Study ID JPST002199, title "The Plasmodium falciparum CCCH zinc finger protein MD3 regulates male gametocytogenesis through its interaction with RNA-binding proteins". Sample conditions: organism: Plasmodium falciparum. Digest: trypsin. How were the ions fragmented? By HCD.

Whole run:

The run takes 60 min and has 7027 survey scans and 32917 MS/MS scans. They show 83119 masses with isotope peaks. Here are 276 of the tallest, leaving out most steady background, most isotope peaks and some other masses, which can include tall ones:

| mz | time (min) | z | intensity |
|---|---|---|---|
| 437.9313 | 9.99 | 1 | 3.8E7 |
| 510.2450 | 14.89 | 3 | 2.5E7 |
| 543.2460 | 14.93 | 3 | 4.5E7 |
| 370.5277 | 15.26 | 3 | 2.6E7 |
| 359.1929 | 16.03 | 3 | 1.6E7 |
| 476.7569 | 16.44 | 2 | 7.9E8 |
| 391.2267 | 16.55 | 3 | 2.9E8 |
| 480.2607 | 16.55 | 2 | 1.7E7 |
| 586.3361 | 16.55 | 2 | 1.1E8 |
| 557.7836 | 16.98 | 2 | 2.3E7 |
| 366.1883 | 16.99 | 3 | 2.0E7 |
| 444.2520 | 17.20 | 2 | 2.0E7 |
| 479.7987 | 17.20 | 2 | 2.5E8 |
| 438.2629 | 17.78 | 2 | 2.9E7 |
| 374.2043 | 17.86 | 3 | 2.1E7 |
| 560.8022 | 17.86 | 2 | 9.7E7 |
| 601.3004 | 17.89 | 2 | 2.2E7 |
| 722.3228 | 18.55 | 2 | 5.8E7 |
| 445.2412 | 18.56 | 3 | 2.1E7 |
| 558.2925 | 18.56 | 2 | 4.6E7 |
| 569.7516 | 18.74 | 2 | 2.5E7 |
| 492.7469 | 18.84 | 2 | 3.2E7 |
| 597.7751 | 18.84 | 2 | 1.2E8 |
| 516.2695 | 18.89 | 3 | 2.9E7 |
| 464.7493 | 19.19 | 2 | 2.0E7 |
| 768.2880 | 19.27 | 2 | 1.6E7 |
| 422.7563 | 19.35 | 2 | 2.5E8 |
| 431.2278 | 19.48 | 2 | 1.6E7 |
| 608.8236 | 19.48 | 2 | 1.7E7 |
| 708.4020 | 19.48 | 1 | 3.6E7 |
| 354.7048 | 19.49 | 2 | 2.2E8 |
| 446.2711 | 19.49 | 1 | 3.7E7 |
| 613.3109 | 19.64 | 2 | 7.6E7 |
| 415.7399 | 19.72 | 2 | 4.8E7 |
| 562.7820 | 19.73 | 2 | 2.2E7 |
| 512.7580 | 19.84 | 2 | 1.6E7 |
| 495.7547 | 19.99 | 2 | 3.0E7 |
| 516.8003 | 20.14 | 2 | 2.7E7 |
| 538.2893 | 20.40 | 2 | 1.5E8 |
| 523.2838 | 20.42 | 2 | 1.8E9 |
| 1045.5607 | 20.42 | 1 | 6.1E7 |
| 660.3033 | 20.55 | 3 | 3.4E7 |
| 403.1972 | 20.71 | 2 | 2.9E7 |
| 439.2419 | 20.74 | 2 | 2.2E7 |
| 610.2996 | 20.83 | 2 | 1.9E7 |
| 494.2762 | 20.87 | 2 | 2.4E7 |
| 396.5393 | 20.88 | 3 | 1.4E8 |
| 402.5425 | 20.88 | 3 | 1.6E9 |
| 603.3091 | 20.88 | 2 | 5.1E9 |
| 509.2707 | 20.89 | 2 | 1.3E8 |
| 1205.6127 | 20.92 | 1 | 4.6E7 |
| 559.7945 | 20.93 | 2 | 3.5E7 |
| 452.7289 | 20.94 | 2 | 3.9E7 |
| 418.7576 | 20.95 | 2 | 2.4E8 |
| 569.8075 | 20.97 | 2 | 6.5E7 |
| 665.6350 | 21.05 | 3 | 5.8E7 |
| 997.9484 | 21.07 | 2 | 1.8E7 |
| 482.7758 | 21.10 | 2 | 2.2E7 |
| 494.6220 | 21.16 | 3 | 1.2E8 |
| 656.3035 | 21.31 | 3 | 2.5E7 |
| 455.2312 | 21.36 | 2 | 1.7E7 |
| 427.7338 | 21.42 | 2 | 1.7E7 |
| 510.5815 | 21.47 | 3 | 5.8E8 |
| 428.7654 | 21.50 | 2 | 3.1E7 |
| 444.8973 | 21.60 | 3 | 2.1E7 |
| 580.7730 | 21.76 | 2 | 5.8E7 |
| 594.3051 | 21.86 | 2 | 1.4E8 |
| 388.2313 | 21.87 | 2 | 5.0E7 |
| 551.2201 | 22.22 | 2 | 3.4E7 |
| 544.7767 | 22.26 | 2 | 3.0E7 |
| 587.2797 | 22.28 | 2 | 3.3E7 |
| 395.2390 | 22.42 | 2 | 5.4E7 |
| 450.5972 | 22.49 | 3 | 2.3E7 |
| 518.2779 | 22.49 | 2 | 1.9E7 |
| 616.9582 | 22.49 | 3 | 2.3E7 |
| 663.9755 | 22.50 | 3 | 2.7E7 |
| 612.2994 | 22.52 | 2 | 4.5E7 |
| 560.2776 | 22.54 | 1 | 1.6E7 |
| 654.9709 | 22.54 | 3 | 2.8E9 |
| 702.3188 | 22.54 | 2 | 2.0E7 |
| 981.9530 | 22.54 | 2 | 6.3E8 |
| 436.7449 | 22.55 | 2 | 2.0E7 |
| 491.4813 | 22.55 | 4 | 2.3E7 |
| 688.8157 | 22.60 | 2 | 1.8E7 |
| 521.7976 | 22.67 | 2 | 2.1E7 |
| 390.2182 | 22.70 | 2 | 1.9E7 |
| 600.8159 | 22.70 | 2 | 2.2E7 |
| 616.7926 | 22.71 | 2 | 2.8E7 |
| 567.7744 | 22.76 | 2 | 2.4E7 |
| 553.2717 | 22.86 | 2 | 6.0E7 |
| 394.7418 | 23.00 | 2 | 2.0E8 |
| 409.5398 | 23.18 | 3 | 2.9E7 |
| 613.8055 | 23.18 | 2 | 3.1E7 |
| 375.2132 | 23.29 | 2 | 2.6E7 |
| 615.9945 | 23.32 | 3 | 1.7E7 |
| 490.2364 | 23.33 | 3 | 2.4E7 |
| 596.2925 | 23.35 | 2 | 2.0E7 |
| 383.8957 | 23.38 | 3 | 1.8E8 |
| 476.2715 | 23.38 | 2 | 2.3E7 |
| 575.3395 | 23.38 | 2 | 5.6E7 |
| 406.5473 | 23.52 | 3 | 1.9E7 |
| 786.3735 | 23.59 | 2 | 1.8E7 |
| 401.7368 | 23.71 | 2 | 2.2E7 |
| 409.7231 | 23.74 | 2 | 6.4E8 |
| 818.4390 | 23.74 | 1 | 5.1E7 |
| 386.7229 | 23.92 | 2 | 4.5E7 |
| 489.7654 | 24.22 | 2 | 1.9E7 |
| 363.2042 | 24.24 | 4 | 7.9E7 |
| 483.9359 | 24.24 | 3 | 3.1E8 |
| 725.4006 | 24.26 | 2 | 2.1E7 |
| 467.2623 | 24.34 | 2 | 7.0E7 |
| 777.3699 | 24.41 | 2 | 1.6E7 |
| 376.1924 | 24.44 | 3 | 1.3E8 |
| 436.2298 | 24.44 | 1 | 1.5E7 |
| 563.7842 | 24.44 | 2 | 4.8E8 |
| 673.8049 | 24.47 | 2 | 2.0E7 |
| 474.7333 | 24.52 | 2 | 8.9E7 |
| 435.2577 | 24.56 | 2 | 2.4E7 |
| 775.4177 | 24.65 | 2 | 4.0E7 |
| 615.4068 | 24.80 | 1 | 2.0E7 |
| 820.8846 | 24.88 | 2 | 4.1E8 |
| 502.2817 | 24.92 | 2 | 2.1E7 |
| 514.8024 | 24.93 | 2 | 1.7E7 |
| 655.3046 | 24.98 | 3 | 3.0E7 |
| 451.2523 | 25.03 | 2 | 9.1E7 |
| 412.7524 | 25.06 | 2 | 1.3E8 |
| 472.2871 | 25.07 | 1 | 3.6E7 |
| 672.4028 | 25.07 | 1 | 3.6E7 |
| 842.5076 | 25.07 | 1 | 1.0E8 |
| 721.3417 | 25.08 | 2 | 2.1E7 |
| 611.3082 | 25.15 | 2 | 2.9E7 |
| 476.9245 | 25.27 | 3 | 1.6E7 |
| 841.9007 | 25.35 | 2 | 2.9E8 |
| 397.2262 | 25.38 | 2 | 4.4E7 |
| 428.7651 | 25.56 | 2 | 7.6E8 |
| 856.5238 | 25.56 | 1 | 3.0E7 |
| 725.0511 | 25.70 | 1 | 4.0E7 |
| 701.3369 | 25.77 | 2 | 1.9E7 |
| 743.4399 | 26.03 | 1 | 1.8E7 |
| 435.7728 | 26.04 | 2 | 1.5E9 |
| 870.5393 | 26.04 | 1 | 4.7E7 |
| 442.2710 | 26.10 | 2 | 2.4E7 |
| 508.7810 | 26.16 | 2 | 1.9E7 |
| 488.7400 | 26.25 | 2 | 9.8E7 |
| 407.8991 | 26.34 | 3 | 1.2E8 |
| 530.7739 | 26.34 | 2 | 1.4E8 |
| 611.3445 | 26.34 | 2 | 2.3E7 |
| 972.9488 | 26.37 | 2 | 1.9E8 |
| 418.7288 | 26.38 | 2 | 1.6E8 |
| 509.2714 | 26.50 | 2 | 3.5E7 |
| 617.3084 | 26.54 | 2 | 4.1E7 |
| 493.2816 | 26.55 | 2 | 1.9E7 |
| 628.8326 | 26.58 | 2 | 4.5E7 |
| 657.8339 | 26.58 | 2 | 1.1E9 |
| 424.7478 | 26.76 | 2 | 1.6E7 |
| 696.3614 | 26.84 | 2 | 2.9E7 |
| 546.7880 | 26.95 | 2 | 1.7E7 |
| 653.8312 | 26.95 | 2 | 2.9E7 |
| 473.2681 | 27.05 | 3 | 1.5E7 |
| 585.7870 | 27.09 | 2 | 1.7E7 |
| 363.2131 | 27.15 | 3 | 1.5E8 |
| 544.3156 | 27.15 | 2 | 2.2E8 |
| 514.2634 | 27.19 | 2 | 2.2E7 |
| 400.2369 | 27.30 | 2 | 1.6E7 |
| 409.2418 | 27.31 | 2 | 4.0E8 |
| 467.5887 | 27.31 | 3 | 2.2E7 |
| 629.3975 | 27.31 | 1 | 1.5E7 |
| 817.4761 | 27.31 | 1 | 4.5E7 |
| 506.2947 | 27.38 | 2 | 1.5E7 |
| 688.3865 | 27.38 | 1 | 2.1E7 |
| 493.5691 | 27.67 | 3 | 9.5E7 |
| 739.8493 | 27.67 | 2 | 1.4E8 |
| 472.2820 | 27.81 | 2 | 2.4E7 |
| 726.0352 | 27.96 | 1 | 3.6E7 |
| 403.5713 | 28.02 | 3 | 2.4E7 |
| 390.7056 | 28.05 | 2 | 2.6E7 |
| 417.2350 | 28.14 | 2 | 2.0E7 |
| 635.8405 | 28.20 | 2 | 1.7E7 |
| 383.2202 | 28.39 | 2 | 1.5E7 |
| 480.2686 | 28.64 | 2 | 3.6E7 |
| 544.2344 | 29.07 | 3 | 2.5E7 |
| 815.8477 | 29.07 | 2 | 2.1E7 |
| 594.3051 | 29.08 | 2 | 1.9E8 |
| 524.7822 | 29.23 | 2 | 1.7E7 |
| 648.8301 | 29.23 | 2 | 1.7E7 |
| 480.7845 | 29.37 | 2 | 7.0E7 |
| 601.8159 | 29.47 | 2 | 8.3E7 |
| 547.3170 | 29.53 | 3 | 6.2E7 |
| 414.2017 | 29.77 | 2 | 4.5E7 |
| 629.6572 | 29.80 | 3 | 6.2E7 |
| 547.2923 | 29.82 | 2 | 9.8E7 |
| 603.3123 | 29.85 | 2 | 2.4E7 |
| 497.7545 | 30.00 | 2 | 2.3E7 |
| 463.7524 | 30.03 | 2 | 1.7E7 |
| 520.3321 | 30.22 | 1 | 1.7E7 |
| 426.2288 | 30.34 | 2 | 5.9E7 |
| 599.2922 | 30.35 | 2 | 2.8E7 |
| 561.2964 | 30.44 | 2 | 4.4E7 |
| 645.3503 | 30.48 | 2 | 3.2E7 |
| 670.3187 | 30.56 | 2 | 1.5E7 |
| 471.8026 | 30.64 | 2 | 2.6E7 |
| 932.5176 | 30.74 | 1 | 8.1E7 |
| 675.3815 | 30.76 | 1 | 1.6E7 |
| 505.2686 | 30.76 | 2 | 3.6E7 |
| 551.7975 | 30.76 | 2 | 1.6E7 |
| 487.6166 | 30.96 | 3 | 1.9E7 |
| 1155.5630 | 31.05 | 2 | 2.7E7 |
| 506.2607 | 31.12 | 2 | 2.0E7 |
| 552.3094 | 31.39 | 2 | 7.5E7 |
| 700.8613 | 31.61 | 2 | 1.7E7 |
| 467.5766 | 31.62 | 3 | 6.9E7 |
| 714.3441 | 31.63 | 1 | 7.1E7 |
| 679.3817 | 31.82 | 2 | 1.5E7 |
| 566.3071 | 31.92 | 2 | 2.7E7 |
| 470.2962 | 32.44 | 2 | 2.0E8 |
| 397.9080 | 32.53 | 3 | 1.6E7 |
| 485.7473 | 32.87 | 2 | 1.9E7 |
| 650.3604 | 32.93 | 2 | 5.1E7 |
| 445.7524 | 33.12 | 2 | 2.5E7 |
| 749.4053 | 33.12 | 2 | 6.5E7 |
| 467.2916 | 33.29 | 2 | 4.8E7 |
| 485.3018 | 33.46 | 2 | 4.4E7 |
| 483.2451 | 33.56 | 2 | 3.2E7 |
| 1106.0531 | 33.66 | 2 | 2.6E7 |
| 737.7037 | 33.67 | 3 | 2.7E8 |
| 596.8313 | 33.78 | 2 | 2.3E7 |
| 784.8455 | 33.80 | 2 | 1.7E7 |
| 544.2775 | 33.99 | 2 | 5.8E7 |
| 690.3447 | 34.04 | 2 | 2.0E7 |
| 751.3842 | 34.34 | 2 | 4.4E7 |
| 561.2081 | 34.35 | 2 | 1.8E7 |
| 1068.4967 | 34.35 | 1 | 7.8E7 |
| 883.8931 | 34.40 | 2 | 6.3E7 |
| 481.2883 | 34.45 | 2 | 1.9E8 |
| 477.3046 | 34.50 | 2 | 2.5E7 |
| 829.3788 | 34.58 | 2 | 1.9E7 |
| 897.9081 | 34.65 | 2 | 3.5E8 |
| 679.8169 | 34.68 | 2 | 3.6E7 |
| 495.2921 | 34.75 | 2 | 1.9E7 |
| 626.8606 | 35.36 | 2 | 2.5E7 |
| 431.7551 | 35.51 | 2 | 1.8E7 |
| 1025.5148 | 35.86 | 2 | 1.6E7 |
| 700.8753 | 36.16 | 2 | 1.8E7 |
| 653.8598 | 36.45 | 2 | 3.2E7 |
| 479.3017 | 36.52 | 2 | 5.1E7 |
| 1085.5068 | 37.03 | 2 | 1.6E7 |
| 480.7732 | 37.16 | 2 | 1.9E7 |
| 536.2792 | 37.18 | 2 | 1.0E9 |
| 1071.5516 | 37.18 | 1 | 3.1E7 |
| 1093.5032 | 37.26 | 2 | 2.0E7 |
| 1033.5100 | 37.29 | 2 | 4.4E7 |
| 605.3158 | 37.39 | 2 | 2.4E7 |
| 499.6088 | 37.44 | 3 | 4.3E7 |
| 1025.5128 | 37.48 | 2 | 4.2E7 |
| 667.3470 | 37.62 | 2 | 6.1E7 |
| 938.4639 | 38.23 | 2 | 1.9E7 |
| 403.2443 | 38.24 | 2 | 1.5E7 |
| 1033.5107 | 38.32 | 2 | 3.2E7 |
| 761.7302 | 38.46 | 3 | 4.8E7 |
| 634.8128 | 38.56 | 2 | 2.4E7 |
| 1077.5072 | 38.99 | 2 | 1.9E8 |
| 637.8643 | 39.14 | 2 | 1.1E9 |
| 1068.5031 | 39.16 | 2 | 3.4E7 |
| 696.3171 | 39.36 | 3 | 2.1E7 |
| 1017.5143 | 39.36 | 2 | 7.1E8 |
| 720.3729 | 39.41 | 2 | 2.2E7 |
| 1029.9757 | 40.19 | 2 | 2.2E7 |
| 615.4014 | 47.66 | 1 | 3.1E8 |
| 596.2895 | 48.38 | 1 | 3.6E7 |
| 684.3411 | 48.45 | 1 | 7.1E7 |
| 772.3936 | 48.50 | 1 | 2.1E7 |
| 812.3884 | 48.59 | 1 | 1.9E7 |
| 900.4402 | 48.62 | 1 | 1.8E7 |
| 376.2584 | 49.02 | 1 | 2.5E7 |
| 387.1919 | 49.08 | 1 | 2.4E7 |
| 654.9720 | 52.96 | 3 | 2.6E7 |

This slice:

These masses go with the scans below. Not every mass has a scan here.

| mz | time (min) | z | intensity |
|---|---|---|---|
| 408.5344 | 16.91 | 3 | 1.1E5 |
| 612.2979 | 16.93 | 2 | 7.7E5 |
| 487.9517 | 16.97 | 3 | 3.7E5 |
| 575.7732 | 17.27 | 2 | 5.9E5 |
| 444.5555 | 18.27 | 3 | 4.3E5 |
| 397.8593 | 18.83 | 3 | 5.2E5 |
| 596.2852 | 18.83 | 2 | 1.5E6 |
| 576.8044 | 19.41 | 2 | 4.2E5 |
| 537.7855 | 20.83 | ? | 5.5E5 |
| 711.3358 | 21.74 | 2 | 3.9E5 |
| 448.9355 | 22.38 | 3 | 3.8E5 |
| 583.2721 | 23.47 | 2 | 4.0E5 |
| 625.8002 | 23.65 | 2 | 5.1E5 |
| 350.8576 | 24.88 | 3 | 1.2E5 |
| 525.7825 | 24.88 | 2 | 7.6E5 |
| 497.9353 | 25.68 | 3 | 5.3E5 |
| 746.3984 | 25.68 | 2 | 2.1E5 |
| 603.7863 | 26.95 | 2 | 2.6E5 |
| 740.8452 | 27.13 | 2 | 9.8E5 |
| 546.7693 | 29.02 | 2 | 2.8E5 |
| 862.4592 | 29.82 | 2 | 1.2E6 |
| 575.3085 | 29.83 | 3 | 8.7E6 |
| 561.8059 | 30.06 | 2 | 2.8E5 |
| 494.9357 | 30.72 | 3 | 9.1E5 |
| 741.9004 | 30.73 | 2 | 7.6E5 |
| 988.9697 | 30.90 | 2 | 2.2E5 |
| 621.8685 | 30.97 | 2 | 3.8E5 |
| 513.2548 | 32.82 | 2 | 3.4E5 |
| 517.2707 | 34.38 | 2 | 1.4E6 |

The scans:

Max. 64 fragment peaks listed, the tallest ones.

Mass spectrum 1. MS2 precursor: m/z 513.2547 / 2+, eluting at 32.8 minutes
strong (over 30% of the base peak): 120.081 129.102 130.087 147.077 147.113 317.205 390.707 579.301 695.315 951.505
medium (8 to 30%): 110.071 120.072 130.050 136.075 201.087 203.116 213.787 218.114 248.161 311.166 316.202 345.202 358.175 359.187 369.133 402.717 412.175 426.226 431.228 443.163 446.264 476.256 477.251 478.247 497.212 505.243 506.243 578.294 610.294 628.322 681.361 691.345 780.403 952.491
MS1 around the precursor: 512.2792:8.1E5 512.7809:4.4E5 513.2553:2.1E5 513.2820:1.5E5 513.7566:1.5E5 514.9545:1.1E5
Explained peaks: no assignments
Peptide matches: unidentified

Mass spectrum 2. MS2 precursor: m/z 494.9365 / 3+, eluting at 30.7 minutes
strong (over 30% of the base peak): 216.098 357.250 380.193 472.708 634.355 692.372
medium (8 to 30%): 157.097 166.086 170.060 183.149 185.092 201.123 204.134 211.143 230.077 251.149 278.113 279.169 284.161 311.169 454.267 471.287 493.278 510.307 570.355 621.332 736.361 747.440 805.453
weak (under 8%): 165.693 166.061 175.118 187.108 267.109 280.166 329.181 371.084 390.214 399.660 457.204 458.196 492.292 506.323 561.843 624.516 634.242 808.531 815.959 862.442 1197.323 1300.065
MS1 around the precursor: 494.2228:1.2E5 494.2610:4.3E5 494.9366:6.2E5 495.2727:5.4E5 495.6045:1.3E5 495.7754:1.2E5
Explained peaks:
357.250: y3
471.287: y4
634.355: y5
747.440: y6
251.149: b2
380.193: b3
493.278: b4
621.332: b5
311.169: b5++
736.361: b6
454.267: y4-NH3
Peptide matches:
* IHELQDIYNPIK (0.99)

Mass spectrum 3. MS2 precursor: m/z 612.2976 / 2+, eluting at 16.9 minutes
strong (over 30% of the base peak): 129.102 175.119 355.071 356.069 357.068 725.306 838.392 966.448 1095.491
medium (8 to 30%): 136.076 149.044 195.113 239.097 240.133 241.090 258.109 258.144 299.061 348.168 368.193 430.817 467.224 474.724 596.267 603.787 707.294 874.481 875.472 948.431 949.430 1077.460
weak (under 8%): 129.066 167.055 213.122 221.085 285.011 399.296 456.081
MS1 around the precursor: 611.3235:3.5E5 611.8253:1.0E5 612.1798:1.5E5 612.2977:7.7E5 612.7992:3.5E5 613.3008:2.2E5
Explained peaks:
175.119: y1
467.224: y3
596.267: y4
725.306: y5
838.392: y6
966.448: y7
1095.491: y8
258.144: b2
707.294: y5-H2O
948.431: y7-H2O
949.430: y7-NH3
474.724: y7-H2O++
240.133: b2-H2O
368.193: b3-H2O
603.787: precursor-NH3++
258.109: int. EQ
136.076: imm. Y
Peptide matches:
* KEQLEEYER (0.99)

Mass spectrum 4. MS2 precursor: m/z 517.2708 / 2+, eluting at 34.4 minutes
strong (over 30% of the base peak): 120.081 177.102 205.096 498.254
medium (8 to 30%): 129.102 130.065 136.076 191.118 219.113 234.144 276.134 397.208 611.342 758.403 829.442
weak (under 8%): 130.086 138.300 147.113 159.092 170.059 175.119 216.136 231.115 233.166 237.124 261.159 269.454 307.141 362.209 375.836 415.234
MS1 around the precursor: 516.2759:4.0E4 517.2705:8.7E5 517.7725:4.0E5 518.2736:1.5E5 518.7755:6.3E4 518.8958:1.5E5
Explained peaks:
147.113: y1
234.144: y2
397.208: y3
498.254: y4
611.342: y5
758.403: y6
829.442: y7
205.096: b2
276.134: b3
129.102: y1-H2O
130.086: y1-NH3
216.136: y2-H2O
177.102: a2
191.118: int. FA-CO
219.113: int. FA
233.166: int. FI-CO
261.159: int. FI
362.209: int. FIT
120.081: imm. F
136.076: imm. Y
Peptide matches:
* GFAFITYSK (0.99)

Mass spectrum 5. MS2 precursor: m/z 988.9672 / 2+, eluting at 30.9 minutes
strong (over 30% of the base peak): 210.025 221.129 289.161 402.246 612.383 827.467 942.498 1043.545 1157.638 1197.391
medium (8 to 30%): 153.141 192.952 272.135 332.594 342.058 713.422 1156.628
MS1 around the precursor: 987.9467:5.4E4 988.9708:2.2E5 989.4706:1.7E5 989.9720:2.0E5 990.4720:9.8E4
Explained peaks:
289.161: y2
402.246: y3
612.383: y5
713.422: y6
827.467: y7
942.498: y8
1043.545: y9
1156.628: y10
272.135: y2-NH3
221.129: a2
1157.638: y10 iso1
Peptide matches:
* TFDDNNNLTDNTPLINR (0.99)

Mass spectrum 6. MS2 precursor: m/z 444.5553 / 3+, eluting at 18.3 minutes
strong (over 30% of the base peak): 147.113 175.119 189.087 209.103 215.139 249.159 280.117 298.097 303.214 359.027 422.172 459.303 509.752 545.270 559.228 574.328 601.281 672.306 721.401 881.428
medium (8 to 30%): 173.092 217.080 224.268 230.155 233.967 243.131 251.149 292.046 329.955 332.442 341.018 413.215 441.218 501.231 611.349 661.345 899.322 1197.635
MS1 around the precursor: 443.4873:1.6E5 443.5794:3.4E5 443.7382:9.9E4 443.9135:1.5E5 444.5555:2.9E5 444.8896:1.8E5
Explained peaks:
175.119: y1
303.214: y2
459.303: y4
230.155: y4++
574.328: y5
721.401: y6
881.428: y7
441.218: y7++
509.752: y8++
545.270: y9++
243.131: b2
501.231: y8-NH3++
601.281: y10-NH3++
215.139: a2
209.103: int. AH
298.097: int. HC(cam)
Peptide matches:
* LEAHC(cam)FDGVKR (0.99)

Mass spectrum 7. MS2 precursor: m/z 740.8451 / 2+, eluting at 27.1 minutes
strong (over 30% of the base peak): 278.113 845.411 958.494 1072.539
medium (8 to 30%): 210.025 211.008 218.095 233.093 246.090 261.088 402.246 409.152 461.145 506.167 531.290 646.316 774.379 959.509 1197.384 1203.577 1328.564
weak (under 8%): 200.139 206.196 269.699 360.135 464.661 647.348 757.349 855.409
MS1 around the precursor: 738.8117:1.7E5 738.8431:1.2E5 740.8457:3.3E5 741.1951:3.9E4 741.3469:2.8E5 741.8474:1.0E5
Explained peaks:
402.246: y3
531.290: y4
646.316: y5
774.379: y6
845.411: y7
958.494: y8
1072.539: y9
1203.577: y10
278.113: b2
409.152: b3
757.349: y6-NH3
261.088: b2-NH3
506.167: b4-NH3
218.095: int. NM-CO
246.090: int. NM
360.135: int. NMN
Peptide matches:
* YNMNIAQDEINR (0.99)

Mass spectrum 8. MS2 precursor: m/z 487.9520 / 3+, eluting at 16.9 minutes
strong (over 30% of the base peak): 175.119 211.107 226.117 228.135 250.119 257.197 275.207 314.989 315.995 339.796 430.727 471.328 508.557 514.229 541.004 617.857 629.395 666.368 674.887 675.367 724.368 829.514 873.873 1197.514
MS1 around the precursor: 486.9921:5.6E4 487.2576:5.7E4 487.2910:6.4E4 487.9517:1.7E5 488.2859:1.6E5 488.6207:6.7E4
Explained peaks:
275.207: y2
471.328: y4
629.395: y6
829.514: y8
617.857: y11++
674.887: y12++
228.135: b2
257.197: y2-H2O
666.368: y12-NH3++
211.107: b2-NH3
Peptide matches:
* LNNYKTVSAPVKK (0.99)

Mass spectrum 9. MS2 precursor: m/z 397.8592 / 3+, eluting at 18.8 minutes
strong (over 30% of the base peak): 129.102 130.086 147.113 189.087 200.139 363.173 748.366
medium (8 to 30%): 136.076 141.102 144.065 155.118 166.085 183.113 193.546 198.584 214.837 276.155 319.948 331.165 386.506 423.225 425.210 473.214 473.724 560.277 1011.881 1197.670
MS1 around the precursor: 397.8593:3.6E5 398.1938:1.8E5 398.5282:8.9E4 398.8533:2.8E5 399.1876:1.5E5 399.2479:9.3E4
Explained peaks:
147.113: y1
276.155: y2
423.225: y3
560.277: y4
331.165: y5++
748.366: y6
425.210: y7++
129.102: y1-H2O
130.086: y1-NH3
473.724: y8-H2O++
200.139: a2
189.087: int. TS
473.214: int. STHF
Peptide matches:
* NLDTSTHFEK (0.99)

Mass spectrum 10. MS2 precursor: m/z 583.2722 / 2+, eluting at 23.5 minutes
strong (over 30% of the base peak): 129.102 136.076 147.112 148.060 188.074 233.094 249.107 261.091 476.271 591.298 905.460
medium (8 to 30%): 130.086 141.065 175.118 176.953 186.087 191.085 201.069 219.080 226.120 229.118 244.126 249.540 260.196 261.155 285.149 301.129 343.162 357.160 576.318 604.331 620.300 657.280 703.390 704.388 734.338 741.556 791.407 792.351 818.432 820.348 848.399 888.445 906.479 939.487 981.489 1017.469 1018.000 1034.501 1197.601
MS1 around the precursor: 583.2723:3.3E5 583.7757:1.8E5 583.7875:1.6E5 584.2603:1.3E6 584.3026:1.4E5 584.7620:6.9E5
Explained peaks:
147.112: y1
260.196: y2
476.271: y4
591.298: y5
704.388: y6
791.407: y7
905.460: y8
1034.501: y9
261.091: b2
129.102: y1-H2O
130.086: y1-NH3
1017.469: y9-NH3
233.094: a2
Peptide matches:
* MENSIDSELK (0.99)

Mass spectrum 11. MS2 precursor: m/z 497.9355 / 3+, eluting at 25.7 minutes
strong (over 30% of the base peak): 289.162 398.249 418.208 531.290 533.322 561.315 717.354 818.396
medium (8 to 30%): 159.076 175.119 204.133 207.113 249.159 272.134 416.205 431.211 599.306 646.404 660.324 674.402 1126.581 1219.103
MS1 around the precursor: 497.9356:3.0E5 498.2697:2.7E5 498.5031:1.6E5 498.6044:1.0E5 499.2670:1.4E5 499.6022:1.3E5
Explained peaks:
175.119: y1
289.162: y2
418.208: y3
531.290: y4
660.324: y5
717.354: y6
818.396: y7
398.249: b3
561.315: b4
674.402: b5
272.134: y2-NH3
533.322: a4
646.404: a5
159.076: int. TG
Peptide matches:
* RLQYITGEIENR (0.99)

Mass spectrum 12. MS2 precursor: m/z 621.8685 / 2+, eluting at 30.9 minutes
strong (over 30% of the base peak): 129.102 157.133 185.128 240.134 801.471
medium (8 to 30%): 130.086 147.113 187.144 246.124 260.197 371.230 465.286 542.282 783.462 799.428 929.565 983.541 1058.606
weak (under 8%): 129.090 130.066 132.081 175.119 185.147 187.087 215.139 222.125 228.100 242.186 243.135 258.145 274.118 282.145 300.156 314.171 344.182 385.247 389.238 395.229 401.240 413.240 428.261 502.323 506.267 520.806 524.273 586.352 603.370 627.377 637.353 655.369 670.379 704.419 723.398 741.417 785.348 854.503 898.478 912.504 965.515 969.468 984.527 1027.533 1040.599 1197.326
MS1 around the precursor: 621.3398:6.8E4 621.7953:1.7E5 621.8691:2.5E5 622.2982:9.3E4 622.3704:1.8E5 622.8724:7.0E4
Explained peaks:
147.113: y1
260.197: y2
389.238: y3
502.323: y4
603.370: y5
704.419: y6
801.471: y7
401.240: y7++
929.565: y8
465.286: y8++
1058.606: y9
586.352: y10++
185.128: b2
314.171: b3
741.417: b7
854.503: b8
983.541: b9
129.102: y1-H2O
130.086: y1-NH3
242.186: y2-H2O
371.230: y3-H2O
783.462: y7-H2O
1040.599: y9-H2O
520.806: y9-H2O++
723.398: b7-H2O
157.133: a2
187.144: int. TL-CO
215.139: int. TL
240.134: int. EK-H2O
243.135: int. LE
258.145: int. EK
282.145: int. PTT-H2O
300.156: int. PTT
344.182: int. TLE
413.240: int. PTTL
542.282: int. PTTLE
655.369: int. PTTLEL
Peptide matches:
* ALEKPTTLELK (0.99)

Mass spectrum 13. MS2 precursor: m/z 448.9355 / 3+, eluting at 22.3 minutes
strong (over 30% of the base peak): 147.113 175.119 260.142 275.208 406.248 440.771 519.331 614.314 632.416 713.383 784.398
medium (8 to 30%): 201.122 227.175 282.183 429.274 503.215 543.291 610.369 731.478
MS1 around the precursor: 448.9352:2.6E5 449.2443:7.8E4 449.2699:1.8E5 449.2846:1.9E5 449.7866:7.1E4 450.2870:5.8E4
Explained peaks:
147.113: y1
275.208: y2
406.248: y3
519.331: y4
632.416: y5
731.478: y6
614.314: b6
713.383: b7
227.175: int. II
260.142: int. MK
Peptide matches:
* KPDTTAVIIMKK (0.99)

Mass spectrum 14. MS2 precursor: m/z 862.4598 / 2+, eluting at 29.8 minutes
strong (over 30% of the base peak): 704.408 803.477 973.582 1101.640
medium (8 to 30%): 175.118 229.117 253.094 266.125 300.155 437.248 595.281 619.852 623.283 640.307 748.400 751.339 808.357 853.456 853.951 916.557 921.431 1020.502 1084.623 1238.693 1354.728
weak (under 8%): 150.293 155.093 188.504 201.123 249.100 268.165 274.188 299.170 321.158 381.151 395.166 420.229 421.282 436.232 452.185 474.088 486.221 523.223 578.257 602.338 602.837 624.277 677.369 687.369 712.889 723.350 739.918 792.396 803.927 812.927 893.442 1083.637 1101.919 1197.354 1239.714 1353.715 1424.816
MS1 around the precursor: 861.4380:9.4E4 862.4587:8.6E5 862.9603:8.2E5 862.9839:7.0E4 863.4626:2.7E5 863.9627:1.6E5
Explained peaks:
175.118: y1
274.188: y2
437.248: y3
704.408: y6
803.477: y7
916.557: y8
973.582: y9
1101.640: y10
1238.693: y11
619.852: y11++
1353.715: y12
677.369: y12++
712.889: y13++
748.400: y14++
812.927: y15++
229.117: b2
300.155: b3
486.221: b5
623.283: b6
751.339: b7
808.357: b8
921.431: b9
1020.502: b10
420.229: y3-NH3
1084.623: y10-NH3
803.927: y15-H2O++
201.123: a2
595.281: a6
893.442: a9
853.456: precursor-H2O++
853.951: precursor-NH3++
253.094: int. DH
266.125: int. HQ
268.165: int. VPA
299.170: int. QGI
381.151: int. DHQ
395.166: int. AADH
436.232: int. HQGI
452.185: int. ADHQ
Peptide matches:
* VEAADHQGIVPAVYVR (0.99)

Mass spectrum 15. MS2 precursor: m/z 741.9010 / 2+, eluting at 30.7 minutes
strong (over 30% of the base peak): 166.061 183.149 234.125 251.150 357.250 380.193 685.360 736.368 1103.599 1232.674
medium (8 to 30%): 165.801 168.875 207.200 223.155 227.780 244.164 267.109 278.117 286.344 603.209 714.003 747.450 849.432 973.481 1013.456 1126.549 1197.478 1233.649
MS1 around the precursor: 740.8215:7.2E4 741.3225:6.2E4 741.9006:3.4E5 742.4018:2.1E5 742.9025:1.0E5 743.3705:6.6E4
The same neutral mass as scan 2, in a different charge state and at about the same time. The peaks in common include scan 2's b2, b3, b6, y3 and y6.
Explained peaks:
357.250: y3
747.450: y6
1103.599: y9
1232.674: y10
685.360: y11++
251.150: b2
380.193: b3
736.368: b6
849.432: b7
1126.549: b9
973.481: y8-NH3
223.155: a2
267.109: int. HE
Peptide matches:
* IHELQDIYNPIK (0.99)

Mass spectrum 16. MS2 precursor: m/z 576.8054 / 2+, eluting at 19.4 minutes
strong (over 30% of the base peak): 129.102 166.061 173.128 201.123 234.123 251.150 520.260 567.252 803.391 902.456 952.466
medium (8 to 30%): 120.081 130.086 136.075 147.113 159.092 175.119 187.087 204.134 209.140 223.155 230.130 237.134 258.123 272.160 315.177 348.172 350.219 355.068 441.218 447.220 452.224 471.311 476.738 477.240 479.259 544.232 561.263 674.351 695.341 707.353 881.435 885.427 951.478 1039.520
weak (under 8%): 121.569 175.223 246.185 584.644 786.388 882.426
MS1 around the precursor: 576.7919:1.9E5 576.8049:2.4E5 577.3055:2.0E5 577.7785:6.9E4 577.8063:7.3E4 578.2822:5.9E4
Explained peaks:
147.113: y1
204.134: y2
447.220: y4
561.263: y5
674.351: y6
803.391: y7
902.456: y8
1039.520: y9
520.260: y9++
251.150: b2
350.219: b3
479.259: b4
129.102: y1-H2O
130.086: y1-NH3
544.232: y5-NH3
885.427: y8-NH3
223.155: a2
Peptide matches:
* IHVEINNEGK (0.99)

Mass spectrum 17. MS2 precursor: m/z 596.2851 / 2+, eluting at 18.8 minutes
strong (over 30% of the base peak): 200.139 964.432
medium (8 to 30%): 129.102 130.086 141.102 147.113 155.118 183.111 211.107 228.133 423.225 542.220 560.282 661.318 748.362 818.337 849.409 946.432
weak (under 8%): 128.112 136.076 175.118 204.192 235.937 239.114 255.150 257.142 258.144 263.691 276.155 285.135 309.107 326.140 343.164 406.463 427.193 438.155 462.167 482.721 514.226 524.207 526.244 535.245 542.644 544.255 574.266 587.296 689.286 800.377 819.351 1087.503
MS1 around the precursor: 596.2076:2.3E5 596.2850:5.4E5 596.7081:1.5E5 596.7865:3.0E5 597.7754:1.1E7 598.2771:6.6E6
The same neutral mass as scan 9, at another charge and at about the same time. The peaks in common include that scan's y1, y2, y3, y4 and y6.
Explained peaks:
147.113: y1
276.155: y2
423.225: y3
560.282: y4
748.362: y6
849.409: y7
964.432: y8
482.721: y8++
228.133: b2
343.164: b3
129.102: y1-H2O
130.086: y1-NH3
258.144: y2-H2O
946.432: y8-H2O
211.107: b2-NH3
514.226: b9-H2O++
200.139: a2
239.114: int. TH
257.142: int. HF-CO
285.135: int. HF
427.193: int. TSTH
Peptide matches:
* NLDTSTHFEK (0.99)

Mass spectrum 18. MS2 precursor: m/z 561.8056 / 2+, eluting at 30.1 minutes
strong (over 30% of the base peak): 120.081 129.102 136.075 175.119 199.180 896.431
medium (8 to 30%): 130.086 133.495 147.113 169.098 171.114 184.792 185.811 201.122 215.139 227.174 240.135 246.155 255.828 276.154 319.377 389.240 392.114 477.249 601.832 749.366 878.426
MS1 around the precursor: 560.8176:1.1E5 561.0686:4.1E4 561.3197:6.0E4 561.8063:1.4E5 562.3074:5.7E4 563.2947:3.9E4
Explained peaks:
147.113: y1
276.154: y2
389.240: y3
749.366: y7
896.431: y8
227.174: b2
129.102: y1-H2O
130.086: y1-NH3
878.426: y8-H2O
199.180: a2
215.139: int. TL
120.081: imm. F
Peptide matches:
* IIFSDGTLEK (0.95)

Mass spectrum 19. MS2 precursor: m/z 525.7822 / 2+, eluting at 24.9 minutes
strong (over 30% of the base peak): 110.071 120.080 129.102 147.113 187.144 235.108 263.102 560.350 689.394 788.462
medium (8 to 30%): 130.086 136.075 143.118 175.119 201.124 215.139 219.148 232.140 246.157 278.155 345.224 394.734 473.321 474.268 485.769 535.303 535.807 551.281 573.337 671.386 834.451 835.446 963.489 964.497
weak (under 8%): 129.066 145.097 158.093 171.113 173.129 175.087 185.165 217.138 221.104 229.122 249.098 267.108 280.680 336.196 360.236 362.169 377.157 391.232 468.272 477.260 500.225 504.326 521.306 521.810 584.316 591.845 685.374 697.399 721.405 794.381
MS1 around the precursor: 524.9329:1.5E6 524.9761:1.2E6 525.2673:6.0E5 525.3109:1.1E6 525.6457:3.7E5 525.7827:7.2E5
Explained peaks:
175.119: y1
232.140: y2
360.236: y3
473.321: y4
560.350: y5
280.680: y5++
689.394: y6
788.462: y7
394.734: y7++
468.272: y8++
263.102: b2
362.169: b3
158.093: y1-NH3
671.386: y6-H2O
336.196: y6-H2O++
235.108: a2
120.080: imm. F
Peptide matches:
* DFVESLKGR (0.99)
Probable second peptide in the scan: TLEQHENFVEVAR/3 at m/z 524.60, with b2 215.139, y2 246.157, y3 345.224, y4 474.268, y5 573.337, y7 834.451, y8 963.489

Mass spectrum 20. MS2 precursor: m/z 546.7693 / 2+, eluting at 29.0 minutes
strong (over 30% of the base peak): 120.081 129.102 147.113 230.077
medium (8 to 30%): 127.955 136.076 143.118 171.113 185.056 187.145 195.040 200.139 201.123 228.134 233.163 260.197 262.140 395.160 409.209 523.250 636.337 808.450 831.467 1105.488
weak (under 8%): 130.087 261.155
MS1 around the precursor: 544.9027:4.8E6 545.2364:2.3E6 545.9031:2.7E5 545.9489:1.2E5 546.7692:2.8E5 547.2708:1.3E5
Explained peaks:
147.113: y1
262.140: y2
409.209: y3
523.250: y4
636.337: y5
230.077: b2
129.102: y1-H2O
130.087: y1-NH3
200.139: int. NI-CO
228.134: int. NI
120.081: imm. F
Peptide matches:
* DNNIINFDK (0.99)

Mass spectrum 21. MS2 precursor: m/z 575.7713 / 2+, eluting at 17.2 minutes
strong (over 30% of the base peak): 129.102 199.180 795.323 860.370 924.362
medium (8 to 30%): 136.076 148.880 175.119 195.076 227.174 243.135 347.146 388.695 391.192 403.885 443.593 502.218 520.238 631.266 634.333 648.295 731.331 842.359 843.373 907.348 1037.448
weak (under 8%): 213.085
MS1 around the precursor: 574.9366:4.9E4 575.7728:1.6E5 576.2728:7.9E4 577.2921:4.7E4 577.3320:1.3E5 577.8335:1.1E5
Explained peaks:
175.119: y1
391.192: y3
520.238: y4
648.295: y5
795.323: y6
924.362: y7
1037.448: y8
227.174: b2
502.218: y4-H2O
631.266: y5-NH3
731.331: y6-CH4SO
860.370: y7-CH4SO
907.348: y7-NH3
199.180: a2
243.135: int. LE
Peptide matches:
* LLEM(ox)QESER (0.99)

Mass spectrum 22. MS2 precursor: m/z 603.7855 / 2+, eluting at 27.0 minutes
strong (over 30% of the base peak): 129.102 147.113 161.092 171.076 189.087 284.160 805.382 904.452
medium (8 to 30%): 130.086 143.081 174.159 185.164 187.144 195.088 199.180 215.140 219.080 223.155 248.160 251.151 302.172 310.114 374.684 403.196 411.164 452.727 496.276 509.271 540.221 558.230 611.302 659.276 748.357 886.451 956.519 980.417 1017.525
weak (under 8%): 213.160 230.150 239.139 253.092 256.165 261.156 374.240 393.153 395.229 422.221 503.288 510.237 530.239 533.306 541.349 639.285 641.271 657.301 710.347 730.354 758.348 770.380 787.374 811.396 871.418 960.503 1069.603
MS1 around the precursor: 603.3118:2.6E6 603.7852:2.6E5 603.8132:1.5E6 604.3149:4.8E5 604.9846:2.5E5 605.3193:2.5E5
Explained peaks:
147.113: y1
261.156: y2
374.240: y3
503.288: y4
960.503: y8
129.102: y1-H2O
130.086: y1-NH3
219.080: a2
Peptide matches:
* DMSQELELNK (0.90)
Probable second peptide in the scan: STLVGHDTFTK/2 at m/z 603.31, with b2 189.087, y2 248.160, b3 302.172, y3 395.229, y4 496.276, y5 611.302, b7 710.347, y7 805.382, b8 811.396, y8 904.452

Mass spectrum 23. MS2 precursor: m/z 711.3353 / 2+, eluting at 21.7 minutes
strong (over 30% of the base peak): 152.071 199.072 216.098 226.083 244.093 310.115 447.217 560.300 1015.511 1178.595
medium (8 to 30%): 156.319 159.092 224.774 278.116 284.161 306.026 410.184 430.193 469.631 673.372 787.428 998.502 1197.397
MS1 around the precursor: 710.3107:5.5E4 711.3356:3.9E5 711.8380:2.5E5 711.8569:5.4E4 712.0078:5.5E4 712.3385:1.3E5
Explained peaks:
447.217: y4
560.300: y5
787.428: y7
1015.511: y9
244.093: b2
430.193: y4-NH3
226.083: b2-H2O
216.098: a2
Peptide matches:
* NEYNNNLINGEK (0.90)

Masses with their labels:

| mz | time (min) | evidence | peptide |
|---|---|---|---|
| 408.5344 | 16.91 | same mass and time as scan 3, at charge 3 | KEQLEEYER |
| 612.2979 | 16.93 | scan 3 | KEQLEEYER |
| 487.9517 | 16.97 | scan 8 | LNNYKTVSAPVKK |
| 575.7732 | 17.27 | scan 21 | LLEM(ox)QESER |
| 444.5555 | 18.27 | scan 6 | LEAHC(cam)FDGVKR |
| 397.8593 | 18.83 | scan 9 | NLDTSTHFEK |
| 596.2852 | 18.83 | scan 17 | NLDTSTHFEK |
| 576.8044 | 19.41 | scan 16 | IHVEINNEGK |
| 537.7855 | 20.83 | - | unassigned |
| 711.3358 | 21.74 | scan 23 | NEYNNNLINGEK |
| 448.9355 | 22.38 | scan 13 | KPDTTAVIIMKK |
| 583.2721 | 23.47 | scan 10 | MENSIDSELK |
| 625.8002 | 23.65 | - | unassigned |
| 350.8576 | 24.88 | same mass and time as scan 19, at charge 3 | DFVESLKGR |
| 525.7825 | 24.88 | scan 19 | DFVESLKGR |
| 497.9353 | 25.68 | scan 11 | RLQYITGEIENR |
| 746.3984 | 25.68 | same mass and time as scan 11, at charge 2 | RLQYITGEIENR |
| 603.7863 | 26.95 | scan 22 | DMSQELELNK |
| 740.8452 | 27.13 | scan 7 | YNMNIAQDEINR |
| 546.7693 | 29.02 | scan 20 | DNNIINFDK |
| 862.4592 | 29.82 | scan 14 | VEAADHQGIVPAVYVR |
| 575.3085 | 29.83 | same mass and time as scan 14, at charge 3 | VEAADHQGIVPAVYVR |
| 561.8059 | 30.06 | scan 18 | IIFSDGTLEK |
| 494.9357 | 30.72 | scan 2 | IHELQDIYNPIK |
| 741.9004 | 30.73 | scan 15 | IHELQDIYNPIK |
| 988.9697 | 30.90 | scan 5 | TFDDNNNLTDNTPLINR |
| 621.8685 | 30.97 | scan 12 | ALEKPTTLELK |
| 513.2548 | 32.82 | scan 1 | unassigned |
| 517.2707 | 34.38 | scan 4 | GFAFITYSK |